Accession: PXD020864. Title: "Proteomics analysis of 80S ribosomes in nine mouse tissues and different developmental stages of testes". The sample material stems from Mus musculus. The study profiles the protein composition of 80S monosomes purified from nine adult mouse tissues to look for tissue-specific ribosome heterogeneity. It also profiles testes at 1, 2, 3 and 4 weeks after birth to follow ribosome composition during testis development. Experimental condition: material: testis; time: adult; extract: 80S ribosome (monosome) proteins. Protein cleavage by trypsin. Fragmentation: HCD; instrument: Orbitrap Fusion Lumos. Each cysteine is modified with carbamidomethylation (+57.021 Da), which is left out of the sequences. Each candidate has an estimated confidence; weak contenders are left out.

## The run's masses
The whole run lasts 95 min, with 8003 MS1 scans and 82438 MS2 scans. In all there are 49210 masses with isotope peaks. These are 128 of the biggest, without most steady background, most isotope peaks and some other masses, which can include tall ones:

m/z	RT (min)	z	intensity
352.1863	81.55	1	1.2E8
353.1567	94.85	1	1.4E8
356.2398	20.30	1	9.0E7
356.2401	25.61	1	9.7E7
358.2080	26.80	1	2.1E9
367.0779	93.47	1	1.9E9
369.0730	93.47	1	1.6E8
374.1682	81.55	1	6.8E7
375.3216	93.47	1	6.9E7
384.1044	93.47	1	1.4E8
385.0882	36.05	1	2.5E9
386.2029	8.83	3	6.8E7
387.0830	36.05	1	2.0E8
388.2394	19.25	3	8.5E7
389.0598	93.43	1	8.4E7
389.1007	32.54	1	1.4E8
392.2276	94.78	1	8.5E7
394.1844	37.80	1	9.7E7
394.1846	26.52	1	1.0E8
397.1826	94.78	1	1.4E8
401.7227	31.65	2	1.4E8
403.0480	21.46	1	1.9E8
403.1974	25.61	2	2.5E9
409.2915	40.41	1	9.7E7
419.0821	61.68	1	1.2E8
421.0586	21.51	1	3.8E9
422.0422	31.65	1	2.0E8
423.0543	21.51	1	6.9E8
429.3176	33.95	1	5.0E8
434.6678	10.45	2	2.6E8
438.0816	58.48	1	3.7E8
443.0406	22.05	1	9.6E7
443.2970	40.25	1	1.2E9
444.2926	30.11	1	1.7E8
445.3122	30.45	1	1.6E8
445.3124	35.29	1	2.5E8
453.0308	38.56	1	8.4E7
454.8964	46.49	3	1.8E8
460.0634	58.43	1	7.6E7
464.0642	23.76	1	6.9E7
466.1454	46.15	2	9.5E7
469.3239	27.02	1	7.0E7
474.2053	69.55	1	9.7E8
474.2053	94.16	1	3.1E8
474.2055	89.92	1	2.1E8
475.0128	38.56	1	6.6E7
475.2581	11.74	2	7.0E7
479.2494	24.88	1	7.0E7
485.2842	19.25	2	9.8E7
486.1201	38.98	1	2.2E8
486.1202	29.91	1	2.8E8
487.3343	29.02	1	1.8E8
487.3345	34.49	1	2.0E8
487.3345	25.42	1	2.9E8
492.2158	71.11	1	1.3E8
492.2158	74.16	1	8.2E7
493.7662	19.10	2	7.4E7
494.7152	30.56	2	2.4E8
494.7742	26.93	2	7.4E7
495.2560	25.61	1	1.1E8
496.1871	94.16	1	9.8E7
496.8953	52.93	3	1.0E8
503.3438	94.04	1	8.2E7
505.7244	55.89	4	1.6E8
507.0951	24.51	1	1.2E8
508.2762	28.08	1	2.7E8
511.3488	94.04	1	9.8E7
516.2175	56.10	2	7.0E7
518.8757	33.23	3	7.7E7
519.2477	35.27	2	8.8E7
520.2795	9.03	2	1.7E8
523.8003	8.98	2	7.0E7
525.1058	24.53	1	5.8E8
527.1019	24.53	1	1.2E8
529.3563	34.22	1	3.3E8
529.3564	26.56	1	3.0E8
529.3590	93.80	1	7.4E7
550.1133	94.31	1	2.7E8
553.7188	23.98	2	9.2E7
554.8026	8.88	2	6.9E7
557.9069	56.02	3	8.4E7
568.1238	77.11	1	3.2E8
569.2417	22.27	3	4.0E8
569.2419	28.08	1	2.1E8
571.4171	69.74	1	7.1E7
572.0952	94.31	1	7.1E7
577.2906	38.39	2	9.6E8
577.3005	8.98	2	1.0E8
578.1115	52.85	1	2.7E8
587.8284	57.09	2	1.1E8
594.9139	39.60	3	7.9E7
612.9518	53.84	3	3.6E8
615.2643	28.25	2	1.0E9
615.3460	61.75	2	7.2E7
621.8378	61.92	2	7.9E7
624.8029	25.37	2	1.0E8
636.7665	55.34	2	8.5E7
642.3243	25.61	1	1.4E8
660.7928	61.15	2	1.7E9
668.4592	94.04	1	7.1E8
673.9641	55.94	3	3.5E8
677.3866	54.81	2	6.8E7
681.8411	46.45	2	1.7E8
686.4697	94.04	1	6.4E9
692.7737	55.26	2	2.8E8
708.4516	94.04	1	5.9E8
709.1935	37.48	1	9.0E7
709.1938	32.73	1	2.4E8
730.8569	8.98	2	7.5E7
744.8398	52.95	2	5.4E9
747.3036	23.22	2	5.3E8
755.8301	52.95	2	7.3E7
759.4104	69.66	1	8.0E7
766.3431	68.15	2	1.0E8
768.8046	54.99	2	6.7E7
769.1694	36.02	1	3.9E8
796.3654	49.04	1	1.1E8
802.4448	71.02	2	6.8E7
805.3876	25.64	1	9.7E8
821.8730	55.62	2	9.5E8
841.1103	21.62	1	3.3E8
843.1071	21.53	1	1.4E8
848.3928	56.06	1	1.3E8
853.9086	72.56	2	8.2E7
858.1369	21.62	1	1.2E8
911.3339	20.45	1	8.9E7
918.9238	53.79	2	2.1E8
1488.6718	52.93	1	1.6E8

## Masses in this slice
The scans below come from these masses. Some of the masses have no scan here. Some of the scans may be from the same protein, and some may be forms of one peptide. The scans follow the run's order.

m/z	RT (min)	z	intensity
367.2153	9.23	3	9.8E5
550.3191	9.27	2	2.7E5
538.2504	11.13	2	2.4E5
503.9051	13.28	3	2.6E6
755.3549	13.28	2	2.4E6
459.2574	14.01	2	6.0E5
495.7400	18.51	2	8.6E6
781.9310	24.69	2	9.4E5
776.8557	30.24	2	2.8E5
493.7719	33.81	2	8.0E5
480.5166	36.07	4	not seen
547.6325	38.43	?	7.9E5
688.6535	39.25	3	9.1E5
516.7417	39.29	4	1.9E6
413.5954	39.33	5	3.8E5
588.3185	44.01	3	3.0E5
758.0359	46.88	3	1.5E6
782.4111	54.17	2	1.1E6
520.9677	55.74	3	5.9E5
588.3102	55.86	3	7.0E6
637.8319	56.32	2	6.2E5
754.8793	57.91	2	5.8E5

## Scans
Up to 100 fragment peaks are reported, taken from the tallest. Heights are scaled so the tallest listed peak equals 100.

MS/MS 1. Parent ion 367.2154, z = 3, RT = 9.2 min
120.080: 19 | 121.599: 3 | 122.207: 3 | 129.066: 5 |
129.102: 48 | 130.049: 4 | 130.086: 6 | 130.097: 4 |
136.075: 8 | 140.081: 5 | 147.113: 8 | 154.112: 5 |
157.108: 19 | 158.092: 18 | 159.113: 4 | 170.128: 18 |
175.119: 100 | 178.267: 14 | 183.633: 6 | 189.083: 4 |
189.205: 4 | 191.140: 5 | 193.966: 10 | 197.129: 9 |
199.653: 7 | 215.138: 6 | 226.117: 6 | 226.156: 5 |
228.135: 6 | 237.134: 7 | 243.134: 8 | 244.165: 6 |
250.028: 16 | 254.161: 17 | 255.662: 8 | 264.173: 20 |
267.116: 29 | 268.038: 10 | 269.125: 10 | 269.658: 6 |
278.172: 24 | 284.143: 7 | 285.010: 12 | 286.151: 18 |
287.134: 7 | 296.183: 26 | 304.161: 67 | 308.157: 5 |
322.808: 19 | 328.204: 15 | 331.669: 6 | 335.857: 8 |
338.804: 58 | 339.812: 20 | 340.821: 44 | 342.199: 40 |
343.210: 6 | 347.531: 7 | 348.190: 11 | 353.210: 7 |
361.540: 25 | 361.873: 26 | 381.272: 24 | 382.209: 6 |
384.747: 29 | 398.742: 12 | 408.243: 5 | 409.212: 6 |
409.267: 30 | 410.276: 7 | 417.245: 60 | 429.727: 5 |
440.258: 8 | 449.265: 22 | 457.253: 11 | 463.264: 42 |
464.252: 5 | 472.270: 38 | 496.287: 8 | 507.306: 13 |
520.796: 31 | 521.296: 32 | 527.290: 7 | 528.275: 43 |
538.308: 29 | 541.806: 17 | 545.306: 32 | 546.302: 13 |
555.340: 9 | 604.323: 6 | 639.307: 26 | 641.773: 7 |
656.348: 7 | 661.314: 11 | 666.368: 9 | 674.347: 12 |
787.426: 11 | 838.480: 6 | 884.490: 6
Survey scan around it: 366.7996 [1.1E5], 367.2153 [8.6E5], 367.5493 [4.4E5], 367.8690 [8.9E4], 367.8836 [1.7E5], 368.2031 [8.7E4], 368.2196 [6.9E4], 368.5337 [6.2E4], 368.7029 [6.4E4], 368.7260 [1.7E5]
Fragment matches:
157.108: b2^2
158.092: y1-NH3
175.119: y1
215.138: int(LE-CO)
243.134: int(LE)
269.658: b4-NH3^2
278.172: b4^2
286.151: y2-H2O
287.134: y2-NH3
296.183: b2-NH3
304.161: y2
342.199: b5^2
361.540: prec-NH3^3
361.873: prec-NH3^3 iso1
398.742: b6^2
409.267: b3-NH3
417.245: y3
463.264: b7^2
472.270: y7^2
527.290: y4-H2O
528.275: y4-NH3
538.308: b4-NH3
545.306: y4
555.340: b4
666.368: b5-NH3
674.347: y5
787.426: y6
Proposed peptide: RRLEQLER
Match probability: 99%

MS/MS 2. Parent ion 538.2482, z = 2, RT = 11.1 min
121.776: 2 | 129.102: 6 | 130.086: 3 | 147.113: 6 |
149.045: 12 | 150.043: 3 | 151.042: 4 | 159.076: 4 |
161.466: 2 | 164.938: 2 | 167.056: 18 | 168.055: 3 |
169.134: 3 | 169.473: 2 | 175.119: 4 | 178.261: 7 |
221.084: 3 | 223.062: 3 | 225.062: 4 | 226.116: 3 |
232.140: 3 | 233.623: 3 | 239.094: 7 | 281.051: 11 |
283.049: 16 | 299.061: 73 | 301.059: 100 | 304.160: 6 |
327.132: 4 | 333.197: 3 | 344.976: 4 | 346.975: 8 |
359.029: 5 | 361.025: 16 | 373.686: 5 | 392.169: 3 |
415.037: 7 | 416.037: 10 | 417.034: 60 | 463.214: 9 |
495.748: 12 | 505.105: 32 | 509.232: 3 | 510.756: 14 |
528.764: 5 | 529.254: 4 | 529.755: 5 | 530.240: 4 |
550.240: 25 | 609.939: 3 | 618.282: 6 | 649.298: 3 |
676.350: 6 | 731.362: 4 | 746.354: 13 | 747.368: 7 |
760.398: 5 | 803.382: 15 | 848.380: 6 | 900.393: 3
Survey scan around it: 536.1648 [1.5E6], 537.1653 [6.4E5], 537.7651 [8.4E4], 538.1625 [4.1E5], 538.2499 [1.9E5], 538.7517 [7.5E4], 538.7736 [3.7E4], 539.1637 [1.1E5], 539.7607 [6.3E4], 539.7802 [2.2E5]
Fragment matches:
159.076: b2
175.119: y1
232.140: y2
373.686: y7^2
392.169: y3
463.214: y4
509.232: b6-NH3
550.240: y5
649.298: y6
746.354: y7
803.382: y8
900.393: y9-NH3
Proposed peptide: TGNGPVSACGR
Match probability: 99%

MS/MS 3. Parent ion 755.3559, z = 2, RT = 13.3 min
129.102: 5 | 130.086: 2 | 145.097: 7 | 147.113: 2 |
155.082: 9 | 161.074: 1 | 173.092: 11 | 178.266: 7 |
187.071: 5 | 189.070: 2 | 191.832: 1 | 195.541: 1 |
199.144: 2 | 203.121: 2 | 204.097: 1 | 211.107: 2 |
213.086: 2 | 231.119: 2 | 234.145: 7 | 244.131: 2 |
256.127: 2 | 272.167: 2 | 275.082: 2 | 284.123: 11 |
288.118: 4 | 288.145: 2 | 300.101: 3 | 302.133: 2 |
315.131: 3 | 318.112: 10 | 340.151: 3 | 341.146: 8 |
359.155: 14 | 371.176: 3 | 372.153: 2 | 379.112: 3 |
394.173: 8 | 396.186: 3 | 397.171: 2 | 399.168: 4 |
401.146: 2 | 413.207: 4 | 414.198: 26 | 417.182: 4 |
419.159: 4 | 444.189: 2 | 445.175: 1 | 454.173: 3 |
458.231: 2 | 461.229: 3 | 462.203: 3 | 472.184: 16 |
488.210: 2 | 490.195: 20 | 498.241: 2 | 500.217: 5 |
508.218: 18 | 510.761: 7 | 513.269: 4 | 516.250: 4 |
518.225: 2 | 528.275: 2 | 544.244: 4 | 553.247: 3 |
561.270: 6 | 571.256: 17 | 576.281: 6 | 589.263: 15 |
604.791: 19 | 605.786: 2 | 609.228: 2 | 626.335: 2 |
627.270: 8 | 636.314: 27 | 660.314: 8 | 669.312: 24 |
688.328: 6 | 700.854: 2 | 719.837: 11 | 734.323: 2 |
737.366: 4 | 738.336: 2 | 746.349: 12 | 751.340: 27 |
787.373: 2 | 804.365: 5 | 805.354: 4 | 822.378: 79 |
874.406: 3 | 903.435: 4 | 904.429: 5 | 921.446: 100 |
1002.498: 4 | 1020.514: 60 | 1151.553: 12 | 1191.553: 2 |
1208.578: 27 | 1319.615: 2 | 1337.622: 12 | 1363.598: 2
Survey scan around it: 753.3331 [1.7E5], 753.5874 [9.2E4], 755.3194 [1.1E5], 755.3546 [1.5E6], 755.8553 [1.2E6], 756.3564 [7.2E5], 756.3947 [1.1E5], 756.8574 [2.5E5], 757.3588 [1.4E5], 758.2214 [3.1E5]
Fragment matches:
129.102: y1-H2O
130.086: y1-NH3
145.097: a2
147.113: y1
155.082: b2-H2O
161.074: int(GM-CO)
173.092: b2
187.071: int(EG)
189.070: int(GM)
199.144: int(VV)
234.145: y2
244.131: int(DK)
275.082: int(NC)
284.123: b3-H2O
288.118: int(TEG)
300.101: int(EGM-H2O)
302.133: b3
318.112: int(EGM)
341.146: b4-H2O
359.155: b4
394.173: y3
417.182: int(EGMV)
419.159: int(TEGM)
461.229: y8^2
462.203: a5
472.184: b5-H2O
490.195: b5
508.218: y4
510.761: y9^2
561.270: a6
571.256: b6-H2O
576.281: y10^2
589.263: b6
604.791: y11^2
636.314: y5
660.314: y12-H2O^2
669.312: y12^2
688.328: b7
719.837: y13^2
746.349: prec-H2O^2
751.340: y6
804.365: y7-H2O
805.354: y7-NH3
822.378: y7
903.435: y8-H2O
921.446: y8
1002.498: b10
1020.514: y9
1151.553: y10
1191.553: y11-NH3
1208.578: y11
1319.615: y12-H2O
1337.622: y12
1363.598: b13
Proposed peptide: ATEGMVVADKNCSK
Match probability: 99%

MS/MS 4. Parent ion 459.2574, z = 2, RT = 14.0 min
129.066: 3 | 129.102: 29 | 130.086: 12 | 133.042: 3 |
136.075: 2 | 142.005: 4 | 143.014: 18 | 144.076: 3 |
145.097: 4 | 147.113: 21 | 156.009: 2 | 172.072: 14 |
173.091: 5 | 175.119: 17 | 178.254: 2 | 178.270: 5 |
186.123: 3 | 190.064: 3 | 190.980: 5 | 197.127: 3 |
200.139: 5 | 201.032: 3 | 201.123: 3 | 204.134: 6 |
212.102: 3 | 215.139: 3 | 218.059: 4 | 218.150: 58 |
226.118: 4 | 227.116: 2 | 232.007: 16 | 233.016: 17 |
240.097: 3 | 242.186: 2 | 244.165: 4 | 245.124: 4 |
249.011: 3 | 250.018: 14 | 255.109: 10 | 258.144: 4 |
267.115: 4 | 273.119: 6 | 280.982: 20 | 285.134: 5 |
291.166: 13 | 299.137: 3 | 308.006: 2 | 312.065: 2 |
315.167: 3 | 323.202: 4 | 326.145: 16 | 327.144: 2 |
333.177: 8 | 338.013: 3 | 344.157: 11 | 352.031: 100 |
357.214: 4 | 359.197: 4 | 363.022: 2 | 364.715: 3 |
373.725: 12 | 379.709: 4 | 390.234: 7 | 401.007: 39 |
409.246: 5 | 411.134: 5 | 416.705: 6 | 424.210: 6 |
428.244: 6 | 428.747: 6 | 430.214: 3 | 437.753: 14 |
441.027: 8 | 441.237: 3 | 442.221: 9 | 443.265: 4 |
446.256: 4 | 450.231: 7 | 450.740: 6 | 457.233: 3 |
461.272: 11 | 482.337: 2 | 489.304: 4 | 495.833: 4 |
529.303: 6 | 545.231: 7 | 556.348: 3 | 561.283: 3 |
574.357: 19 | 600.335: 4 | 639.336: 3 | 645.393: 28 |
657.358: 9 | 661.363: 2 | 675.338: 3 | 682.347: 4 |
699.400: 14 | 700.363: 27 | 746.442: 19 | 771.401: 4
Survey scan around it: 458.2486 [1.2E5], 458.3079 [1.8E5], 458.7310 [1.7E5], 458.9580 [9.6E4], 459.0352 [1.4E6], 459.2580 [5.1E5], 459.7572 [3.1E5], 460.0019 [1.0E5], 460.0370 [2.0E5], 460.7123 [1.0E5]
Fragment matches:
129.102: y1-H2O
130.086: y1-NH3
144.076: a2
147.113: y1
172.072: b2
200.139: y2-H2O
201.123: y2-NH3
218.150: y2
245.124: a3
255.109: b3-H2O
273.119: b3
315.167: y3-H2O
323.202: y6^2
326.145: b4-H2O
333.177: y3
344.157: b4
357.214: int(IKD)
364.715: y7-H2O^2
373.725: y7^2
409.246: y8^2
443.265: y4-H2O
450.740: prec-NH3^2
461.272: y4
556.348: y5-H2O
574.357: y5
645.393: y6
682.347: b7-H2O
700.363: b7
746.442: y7
771.401: b8
Proposed peptide: (+43.01)-GATAIKDAK
Match probability: 90%

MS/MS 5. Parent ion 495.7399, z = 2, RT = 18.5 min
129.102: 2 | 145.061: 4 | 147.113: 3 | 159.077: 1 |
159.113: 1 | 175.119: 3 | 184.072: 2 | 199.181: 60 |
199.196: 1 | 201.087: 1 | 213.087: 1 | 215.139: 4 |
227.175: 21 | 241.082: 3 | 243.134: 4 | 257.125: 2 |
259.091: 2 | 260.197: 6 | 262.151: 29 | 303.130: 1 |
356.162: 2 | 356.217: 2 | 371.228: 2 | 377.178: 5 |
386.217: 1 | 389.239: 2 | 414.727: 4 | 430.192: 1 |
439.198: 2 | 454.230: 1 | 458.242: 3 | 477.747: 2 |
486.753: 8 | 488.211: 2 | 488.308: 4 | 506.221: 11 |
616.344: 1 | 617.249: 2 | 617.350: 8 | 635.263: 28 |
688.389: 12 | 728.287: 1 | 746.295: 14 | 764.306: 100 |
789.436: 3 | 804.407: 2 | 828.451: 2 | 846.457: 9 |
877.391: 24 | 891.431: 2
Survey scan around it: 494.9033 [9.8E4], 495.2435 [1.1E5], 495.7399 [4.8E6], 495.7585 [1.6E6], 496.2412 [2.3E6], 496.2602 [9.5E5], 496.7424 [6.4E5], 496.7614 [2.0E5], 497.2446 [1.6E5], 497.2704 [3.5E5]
Fragment matches:
175.119: y1
199.181: a2
215.139: int(LE-CO)
227.175: b2
241.082: int(EE-H2O)
243.134: int(LE)
259.091: int(EE)
262.151: y2
356.217: b3
377.178: y3
430.192: y7-H2O^2
439.198: y7^2
488.211: y4-H2O
506.221: y4
617.249: y5-H2O
635.263: y5
746.295: y6-H2O
764.306: y6
877.391: y7
Proposed peptide: LLEEEDSR
Match probability: 99%

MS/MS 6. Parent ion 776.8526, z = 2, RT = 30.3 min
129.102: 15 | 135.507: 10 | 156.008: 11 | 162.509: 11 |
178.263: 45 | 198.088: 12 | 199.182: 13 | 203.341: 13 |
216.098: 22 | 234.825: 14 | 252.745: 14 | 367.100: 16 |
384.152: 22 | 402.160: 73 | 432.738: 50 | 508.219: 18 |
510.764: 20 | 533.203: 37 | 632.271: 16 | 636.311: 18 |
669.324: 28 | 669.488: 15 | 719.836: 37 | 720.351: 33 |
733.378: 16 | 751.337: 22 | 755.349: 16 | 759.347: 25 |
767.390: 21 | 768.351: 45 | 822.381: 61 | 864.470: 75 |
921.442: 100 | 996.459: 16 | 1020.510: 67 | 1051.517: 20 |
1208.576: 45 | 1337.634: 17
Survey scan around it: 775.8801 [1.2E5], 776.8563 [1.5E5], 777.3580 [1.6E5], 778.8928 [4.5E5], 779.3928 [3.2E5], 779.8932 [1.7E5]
Compared with scan 3, the neutral mass is about 42.99 Da heavier. The peaks in common include that scan's y7, y8, y9, y9^2, y11, y12, y12^2 and y13^2. Moved by the same mass: scan 3's b6 to 632.271.
Fragment matches:
129.102: y1-H2O
198.088: b2-H2O
216.098: b2
384.152: b4-H2O
402.160: b4
508.219: y4
510.764: y9^2
533.203: b5
632.271: b6
636.311: y5
669.324: y12^2
719.836: y13^2
751.337: y6
768.351: prec-NH3^2
822.381: y7
921.442: y8
1020.510: y9
1208.576: y11
1337.634: y12
Proposed peptide: (+43.01)-ATEGMVVADKNCSK
Match probability: 85%
Lower-ranked matches: other (confidence 15%)

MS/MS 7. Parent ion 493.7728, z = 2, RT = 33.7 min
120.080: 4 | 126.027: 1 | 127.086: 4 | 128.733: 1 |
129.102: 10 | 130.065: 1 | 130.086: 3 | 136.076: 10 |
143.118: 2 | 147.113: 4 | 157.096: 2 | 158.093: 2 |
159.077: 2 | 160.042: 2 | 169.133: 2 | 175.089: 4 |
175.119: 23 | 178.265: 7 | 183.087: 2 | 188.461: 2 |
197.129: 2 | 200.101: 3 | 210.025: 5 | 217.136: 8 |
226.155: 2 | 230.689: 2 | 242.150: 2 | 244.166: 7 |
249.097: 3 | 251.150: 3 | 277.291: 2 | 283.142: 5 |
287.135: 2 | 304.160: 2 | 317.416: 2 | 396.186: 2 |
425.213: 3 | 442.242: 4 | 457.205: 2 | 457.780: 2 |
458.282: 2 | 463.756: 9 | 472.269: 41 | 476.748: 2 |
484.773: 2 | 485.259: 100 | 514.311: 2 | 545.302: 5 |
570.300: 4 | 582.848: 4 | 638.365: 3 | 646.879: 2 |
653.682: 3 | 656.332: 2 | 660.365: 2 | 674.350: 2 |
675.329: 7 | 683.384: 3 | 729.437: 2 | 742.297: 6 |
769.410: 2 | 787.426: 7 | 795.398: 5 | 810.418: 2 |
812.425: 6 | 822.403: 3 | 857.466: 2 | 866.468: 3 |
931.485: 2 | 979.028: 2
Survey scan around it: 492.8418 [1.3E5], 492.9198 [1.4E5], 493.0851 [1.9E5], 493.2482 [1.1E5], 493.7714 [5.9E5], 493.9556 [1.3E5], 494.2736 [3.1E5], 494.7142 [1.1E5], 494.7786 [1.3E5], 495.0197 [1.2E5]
Against scan 1, the neutral mass is about 113.09 Da lighter. Recurring here: scan 1's y1, y2, y4, y5 and y6. Moved by the same mass: that scan's b4 to 442.242 (b3 here).
Fragment matches:
158.093: y1-NH3
175.119: y1
242.150: int(QL)
287.135: y2-NH3
304.160: y2
425.213: b3-NH3
442.242: b3
484.773: prec-H2O^2
485.259: prec-NH3^2
545.302: y4
570.300: b4
656.332: y5-H2O
674.350: y5
683.384: b5
769.410: y6-H2O
787.426: y6
795.398: b6-NH3
812.425: b6
Proposed peptide: (+43.01)-RLEQLER
Match probability: 85%
Lower-ranked matches: other (confidence 15%)

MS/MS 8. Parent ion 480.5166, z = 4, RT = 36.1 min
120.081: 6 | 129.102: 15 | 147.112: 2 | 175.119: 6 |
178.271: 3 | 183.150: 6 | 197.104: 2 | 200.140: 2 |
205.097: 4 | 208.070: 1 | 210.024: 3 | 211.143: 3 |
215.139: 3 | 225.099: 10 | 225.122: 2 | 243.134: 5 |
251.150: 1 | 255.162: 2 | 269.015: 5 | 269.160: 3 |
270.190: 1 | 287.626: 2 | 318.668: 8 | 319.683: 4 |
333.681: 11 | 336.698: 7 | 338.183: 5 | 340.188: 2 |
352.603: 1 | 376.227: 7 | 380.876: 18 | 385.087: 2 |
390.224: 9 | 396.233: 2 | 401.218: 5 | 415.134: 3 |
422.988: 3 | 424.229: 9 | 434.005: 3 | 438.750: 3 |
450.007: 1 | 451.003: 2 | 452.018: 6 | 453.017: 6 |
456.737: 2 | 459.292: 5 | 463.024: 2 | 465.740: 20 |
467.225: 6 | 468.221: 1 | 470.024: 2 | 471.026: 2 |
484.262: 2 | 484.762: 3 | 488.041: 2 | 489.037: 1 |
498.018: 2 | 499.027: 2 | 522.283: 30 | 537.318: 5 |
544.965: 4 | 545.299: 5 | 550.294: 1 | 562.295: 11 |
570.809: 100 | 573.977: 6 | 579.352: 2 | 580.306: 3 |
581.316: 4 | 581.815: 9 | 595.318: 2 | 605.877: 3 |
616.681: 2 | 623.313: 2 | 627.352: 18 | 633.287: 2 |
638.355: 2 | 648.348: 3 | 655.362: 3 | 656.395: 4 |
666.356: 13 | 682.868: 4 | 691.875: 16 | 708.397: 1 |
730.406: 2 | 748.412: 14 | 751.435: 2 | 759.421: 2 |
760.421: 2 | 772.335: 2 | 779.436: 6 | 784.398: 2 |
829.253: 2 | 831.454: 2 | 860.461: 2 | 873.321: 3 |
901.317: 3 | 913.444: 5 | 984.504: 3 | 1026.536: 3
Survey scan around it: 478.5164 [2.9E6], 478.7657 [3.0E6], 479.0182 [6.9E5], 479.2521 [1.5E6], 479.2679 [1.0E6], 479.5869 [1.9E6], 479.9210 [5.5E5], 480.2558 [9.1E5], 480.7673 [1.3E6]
Fragment matches:
175.119: y1
183.150: int(LP-CO)
197.104: int(SH-CO)
200.140: b2
211.143: int(LP)
215.139: int(LE-CO)
225.099: int(SH)
225.122: int(LE-H2O)
243.134: int(LE)
251.150: int(HL)
269.160: b5^2
333.681: b6^2
336.698: y5^2
338.183: int(SHL)
340.188: int(ELP)
380.876: y9^3
390.224: b7^2
396.233: a4
401.218: y6^2
424.229: b4
438.750: b8^2
456.737: y7-H2O^2
465.740: y7^2
467.225: int(SHLE)
522.283: y8^2
537.318: b5
544.965: y13^3
545.299: y13^3 iso1
562.295: y9-NH3^2
570.809: y9^2
573.977: y14^3
627.352: y10^2
648.348: b6-H2O
655.362: y5-NH3
666.356: b6
682.868: y11-H2O^2
691.875: y11^2
748.412: y12^2
779.436: b7
784.398: y6-NH3
860.461: y14^2
913.444: y7-NH3
1026.536: y8-NH3
Proposed peptide: AKSHLELPLEENLNRR
Match probability: 99%

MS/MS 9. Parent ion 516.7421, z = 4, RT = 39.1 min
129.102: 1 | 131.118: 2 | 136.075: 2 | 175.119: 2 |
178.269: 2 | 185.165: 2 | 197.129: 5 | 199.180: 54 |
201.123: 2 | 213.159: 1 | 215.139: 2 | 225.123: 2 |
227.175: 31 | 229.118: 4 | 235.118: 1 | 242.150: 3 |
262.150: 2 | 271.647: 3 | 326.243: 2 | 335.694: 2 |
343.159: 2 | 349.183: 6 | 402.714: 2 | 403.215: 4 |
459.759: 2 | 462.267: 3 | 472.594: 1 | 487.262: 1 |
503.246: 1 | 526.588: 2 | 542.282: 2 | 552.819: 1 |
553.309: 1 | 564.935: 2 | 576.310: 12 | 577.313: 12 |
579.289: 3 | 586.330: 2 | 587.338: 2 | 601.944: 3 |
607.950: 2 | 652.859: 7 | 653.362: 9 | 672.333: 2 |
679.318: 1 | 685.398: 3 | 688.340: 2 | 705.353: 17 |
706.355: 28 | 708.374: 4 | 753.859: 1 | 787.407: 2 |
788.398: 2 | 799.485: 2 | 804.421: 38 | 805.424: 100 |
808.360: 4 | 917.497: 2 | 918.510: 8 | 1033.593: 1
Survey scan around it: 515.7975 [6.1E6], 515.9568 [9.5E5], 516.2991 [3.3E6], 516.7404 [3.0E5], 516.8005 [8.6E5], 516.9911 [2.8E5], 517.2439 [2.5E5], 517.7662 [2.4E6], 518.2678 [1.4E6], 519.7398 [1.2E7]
Fragment matches:
136.075: Y immonium
175.119: y1
215.139: a2
225.123: b2-H2O
271.647: y4^2
335.694: y5^2
526.588: y12^3
542.282: y4
564.935: y13^3
579.289: y9^2
607.950: y14^3
653.362: y5-NH3
672.333: y10^2
753.859: y11^2
Proposed peptide: ELEDAYWKDEDKHVMR
Match probability: 90%

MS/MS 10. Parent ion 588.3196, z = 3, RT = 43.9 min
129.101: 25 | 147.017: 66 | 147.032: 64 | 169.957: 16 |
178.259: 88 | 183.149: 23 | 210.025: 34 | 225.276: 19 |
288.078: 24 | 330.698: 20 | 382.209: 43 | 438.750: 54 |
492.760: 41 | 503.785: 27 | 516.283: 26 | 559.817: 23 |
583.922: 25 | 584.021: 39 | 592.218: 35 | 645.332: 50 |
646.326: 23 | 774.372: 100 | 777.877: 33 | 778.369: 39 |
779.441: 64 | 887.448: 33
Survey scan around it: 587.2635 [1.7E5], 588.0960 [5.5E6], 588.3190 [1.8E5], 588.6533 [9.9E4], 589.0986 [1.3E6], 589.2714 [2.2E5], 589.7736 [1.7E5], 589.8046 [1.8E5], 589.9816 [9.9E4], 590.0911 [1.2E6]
Compared with scan 8, this peptide measures about 156.10 Da lighter. Shared peaks include that scan's b7 and b8^2. Shifted by that mass, divided by the ion's charge: that scan's y9^2 to 492.760 (y8^2 here).
Fragment matches:
438.750: b8^2
492.760: y8^2
516.283: y4
559.817: b10^2
645.332: y5
774.372: y6
779.441: b7
887.448: y7
Proposed peptide: AKSHLELPLEENLNR
Match probability: 90%

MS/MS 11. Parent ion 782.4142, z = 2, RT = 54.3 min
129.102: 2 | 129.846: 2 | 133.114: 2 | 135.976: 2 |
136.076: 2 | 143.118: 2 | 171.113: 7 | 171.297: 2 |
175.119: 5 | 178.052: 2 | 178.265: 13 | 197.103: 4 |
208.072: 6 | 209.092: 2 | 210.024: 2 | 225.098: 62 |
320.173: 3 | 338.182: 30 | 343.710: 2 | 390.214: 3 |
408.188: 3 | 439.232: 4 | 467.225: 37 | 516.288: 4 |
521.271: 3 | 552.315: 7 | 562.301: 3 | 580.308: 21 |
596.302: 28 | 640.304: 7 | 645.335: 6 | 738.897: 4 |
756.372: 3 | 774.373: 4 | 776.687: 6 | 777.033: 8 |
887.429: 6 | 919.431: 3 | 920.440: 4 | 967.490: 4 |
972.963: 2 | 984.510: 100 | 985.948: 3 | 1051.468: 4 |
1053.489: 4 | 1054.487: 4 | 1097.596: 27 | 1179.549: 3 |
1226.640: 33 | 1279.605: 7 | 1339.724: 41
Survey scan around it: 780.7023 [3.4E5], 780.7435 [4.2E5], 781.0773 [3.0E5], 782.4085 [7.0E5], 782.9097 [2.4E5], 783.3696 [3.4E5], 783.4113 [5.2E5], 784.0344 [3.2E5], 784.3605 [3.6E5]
Against scan 10, this peptide measures about 199.12 Da lighter. Shared peaks include scan 10's y4, y5 and y6. Shifted by that mass: that scan's b7 to 580.308 (b5 here).
Fragment matches:
175.119: y1
197.103: a2
225.098: b2
320.173: b3-H2O
338.182: b3
439.232: a4
467.225: b4
516.288: y4
552.315: a5
562.301: b5-H2O
580.308: b5
645.335: y5
738.897: y12^2
774.373: y6
967.490: y8-NH3
984.510: y8
1097.596: y9
1226.640: y10
1339.724: y11
Proposed peptide: SHLELPLEENLNR
Match probability: 90%

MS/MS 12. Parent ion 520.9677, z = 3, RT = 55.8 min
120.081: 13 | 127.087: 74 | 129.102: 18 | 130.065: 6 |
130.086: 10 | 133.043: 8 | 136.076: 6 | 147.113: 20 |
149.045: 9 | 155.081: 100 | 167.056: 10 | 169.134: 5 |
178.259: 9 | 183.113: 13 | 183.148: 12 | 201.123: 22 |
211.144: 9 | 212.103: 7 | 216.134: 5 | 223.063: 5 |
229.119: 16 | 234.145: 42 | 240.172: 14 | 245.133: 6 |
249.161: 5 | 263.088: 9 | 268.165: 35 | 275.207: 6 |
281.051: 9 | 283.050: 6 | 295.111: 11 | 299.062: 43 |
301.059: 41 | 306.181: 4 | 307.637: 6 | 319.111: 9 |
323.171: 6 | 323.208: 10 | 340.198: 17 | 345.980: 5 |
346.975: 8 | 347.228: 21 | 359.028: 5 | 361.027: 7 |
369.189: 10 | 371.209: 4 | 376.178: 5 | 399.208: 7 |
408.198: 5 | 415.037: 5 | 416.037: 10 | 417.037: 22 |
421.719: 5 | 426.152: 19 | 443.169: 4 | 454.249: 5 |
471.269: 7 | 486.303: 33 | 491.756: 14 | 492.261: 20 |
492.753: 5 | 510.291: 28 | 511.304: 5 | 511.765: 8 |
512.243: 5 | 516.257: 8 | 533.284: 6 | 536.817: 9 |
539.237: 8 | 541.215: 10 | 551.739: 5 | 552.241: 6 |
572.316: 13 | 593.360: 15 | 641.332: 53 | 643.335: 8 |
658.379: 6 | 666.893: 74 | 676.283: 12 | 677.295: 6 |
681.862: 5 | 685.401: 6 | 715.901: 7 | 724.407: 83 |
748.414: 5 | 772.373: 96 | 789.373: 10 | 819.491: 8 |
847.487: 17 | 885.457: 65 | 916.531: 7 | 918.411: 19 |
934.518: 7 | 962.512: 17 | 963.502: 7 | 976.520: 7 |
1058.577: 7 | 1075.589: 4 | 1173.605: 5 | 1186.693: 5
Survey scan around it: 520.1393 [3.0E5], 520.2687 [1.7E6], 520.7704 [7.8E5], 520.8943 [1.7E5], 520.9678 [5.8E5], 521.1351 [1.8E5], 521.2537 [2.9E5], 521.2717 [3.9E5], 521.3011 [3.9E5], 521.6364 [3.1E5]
Fragment matches:
120.081: F immonium
129.102: y1-H2O
130.086: y1-NH3
147.113: y1
201.123: a2
229.119: b2
275.207: y2
340.198: int(PNK)
486.303: y4
536.817: y9^2
593.360: y10^2
658.379: y11-NH3^2
666.893: y11^2
724.407: y12^2
916.531: y8
976.520: b8
1058.577: b9-NH3
1075.589: b9
Proposed peptide: LDFLRPFSVPNKK
Match probability: 99%
Likely interfering peptide: GPLMMYISK [z=2] - b2 155.081, y2 234.145, b3 268.165, y3 347.228, b4 399.208, y4 510.291, y5 641.332, y6 772.373, y7 885.457

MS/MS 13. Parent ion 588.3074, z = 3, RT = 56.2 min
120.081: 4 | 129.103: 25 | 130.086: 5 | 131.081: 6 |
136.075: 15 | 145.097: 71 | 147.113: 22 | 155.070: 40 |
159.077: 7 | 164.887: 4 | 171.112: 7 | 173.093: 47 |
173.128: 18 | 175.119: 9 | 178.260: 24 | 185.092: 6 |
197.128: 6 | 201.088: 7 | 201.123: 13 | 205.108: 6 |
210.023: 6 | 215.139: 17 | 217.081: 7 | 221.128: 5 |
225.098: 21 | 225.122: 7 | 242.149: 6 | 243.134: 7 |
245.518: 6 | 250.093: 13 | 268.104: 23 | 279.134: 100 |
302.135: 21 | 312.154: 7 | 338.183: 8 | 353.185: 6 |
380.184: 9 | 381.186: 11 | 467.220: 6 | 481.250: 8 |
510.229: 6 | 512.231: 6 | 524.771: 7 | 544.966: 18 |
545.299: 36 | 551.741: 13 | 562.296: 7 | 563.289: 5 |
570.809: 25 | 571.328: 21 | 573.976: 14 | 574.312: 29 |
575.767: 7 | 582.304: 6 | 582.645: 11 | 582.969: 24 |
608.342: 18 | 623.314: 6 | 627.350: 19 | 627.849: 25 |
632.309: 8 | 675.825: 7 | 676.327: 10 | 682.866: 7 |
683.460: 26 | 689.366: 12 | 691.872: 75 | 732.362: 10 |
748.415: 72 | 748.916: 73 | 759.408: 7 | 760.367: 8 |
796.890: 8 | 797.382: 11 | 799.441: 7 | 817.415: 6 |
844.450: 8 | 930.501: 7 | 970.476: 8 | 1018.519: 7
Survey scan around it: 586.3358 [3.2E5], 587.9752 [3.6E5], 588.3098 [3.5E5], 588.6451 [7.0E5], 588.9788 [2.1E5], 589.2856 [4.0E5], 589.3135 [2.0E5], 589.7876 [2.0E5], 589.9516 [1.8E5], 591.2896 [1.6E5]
Fragment matches:
175.119: y1
250.093: b2-H2O
268.104: b2
381.186: b3
510.229: b4
544.966: y13^3
545.299: y13^3 iso1
562.296: y9-NH3^2
570.809: y9^2
582.304: prec-H2O^3
623.314: b5
627.350: y10^2
627.849: y10^2 iso1
682.866: y11-H2O^2
691.872: y11^2
748.415: y12^2
748.916: y12^2 iso1
Proposed peptide: (+43.01)-SHLELPLEENLNRR
Match probability: 35%
Lower-ranked matches: other (confidence 65%)

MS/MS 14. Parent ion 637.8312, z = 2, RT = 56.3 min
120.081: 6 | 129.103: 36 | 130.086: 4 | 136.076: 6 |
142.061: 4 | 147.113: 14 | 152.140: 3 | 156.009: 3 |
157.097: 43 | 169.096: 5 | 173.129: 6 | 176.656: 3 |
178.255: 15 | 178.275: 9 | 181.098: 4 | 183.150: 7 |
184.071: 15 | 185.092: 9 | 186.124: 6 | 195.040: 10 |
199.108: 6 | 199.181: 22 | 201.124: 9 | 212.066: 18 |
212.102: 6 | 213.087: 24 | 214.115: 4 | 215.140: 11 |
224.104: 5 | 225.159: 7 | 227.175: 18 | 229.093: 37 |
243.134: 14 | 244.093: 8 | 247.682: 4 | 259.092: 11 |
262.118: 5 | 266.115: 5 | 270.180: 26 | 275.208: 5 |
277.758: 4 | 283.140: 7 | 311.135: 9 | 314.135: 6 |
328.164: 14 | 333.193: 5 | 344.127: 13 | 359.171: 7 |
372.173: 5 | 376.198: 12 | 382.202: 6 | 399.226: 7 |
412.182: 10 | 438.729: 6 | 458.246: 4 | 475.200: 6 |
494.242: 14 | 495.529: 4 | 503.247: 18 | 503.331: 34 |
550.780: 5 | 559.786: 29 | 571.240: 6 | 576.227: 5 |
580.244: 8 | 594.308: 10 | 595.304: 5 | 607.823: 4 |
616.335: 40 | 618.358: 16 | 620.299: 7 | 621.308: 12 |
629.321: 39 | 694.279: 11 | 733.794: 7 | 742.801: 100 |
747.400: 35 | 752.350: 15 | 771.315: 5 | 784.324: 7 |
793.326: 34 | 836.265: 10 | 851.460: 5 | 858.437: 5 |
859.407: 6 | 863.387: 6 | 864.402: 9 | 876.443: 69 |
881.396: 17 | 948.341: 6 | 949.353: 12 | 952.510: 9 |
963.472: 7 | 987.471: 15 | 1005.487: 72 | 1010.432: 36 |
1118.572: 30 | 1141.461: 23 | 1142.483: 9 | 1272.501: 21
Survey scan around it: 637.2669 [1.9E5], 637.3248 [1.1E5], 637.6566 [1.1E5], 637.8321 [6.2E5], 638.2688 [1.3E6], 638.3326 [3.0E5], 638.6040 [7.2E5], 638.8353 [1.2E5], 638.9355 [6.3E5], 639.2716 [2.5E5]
Fragment matches:
129.103: a1
130.086: y1-NH3
147.113: y1
157.097: b1
270.180: b2
399.226: b3
438.729: y7^2
494.242: y8-H2O^2
503.247: y8^2
503.331: y4
550.780: y9-H2O^2
559.786: y9^2
618.358: y5
629.321: prec-NH3^2
747.400: y6
858.437: y7-H2O
876.443: y7
987.471: y8-H2O
1005.487: y8
1118.572: y9
Proposed peptide: (+43.01)-LLEEEDSRLK
Match probability: 80%
Lower-ranked matches: other (confidence 20%)

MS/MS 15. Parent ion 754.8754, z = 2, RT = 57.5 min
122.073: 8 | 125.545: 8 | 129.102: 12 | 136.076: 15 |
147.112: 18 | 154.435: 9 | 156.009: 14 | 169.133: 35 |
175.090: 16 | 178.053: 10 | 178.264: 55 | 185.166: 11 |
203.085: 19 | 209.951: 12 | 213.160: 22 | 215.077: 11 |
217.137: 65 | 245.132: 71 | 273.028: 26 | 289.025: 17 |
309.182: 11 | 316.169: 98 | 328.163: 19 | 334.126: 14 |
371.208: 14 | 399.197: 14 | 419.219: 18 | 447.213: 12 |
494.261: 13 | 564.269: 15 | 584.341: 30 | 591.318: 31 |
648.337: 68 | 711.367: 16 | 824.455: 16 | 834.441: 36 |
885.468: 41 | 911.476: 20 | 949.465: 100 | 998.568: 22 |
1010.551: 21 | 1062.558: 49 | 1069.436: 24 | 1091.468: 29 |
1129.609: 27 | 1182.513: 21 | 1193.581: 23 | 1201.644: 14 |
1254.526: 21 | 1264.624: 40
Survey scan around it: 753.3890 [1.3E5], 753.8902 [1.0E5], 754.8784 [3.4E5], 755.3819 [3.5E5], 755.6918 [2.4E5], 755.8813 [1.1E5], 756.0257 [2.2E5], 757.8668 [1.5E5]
Fragment matches:
129.102: y1-H2O
147.112: y1
175.090: int(MA-CO)
203.085: int(MA)
217.137: a2
245.132: b2
316.169: b3
334.126: int(MAM)
447.213: b4
494.261: y4
584.341: y6-CH4SO
591.318: y5
648.337: y6
834.441: y8
885.468: y9-CH4SO
949.465: y9
1062.558: y10
1193.581: y11
1264.624: y12
Proposed peptide: LMAMIDSVGPM(+15.99)TVK
Match probability: 99%

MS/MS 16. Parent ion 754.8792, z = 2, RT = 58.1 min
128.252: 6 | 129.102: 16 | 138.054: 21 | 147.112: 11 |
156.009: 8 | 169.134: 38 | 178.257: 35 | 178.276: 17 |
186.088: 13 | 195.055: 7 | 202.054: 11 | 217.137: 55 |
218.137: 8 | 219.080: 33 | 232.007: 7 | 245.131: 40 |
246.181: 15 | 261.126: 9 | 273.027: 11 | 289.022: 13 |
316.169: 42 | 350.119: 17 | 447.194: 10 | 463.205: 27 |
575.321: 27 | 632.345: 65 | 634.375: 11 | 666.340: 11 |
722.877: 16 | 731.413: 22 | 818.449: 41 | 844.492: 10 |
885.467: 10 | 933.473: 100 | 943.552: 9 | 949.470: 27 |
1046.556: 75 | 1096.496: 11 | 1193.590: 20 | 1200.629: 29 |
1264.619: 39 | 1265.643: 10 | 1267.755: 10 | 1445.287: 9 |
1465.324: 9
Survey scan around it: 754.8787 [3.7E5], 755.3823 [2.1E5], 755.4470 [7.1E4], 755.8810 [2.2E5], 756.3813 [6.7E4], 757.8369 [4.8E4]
Same precursor as scan 15. A modification may sit on another residue here, which would move the fragments between the two sites. Shared peaks include that scan's b2, b3, y1, y11 and y12.
Fragment matches:
129.102: y1-H2O
147.112: y1
217.137: a2
219.080: int(AM(+15.99))
245.131: b2
246.181: y2
261.126: int(M(+15.99)I)
316.169: b3
350.119: int(MAM(+15.99))
463.205: b4
575.321: y5
632.345: y6
722.877: prec-CH4SO^2
731.413: y7
818.449: y8
933.473: y9
1046.556: y10
1193.590: y11
1200.629: y12-CH4SO
1264.619: y12
Proposed peptide: LMAM(+15.99)IDSVGPMTVK
Match probability: 99%

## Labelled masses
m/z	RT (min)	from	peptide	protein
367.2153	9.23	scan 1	RRLEQLER	Ccdc124
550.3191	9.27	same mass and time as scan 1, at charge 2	RRLEQLER	Ccdc124
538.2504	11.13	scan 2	TGNGPVSACGR	Stau1
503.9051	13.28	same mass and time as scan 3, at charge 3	ATEGMVVADKNCSK	Psmb7
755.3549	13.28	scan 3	ATEGMVVADKNCSK	Psmb7
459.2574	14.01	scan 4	(+43.01)-GATAIKDAK	Pgam2
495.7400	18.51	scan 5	LLEEEDSR	Ccdc124
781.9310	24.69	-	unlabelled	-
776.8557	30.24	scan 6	(+43.01)-ATEGMVVADKNCSK	Psmb7
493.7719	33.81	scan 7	(+43.01)-RLEQLER	Ccdc124 (or a close relative)
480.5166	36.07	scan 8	AKSHLELPLEENLNRR	Ccdc124
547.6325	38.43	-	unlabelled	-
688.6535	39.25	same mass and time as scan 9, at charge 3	ELEDAYWKDEDKHVMR	Ccdc124
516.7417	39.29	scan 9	ELEDAYWKDEDKHVMR	Ccdc124
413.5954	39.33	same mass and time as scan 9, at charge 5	ELEDAYWKDEDKHVMR	Ccdc124
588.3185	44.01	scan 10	AKSHLELPLEENLNR	Ccdc124
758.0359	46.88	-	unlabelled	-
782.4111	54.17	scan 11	SHLELPLEENLNR	Ccdc124
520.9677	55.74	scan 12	LDFLRPFSVPNKK	Psmb7
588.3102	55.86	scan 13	(+43.01)-SHLELPLEENLNRR (only a guess)	Ccdc124, if the peptide is right
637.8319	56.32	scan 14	(+43.01)-LLEEEDSRLK (uncertain)	Ccdc124, if the peptide is right
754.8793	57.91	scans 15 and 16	LMAM(+15.99)IDSVGPMTVK	Tex101

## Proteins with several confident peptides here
- Scans 1, 5, 7, 8, 9, 10 and 11: 7 peptides of Coiled-coil domain-containing protein 124 (Ccdc124, Q9D8X2). These scans cover residues 33-48, 59-66, 73-80 and 115-130 of its 217 residues. 1 of the peptides could also come from a close relative. Scans 13 and 14 may belong here too.
- Scans 3, 6 and 12: 2 peptides of Proteasome subunit beta type-7 (Psmb7, P70195). These scans cover residues 63-76 and 226-238 of its 277 residues.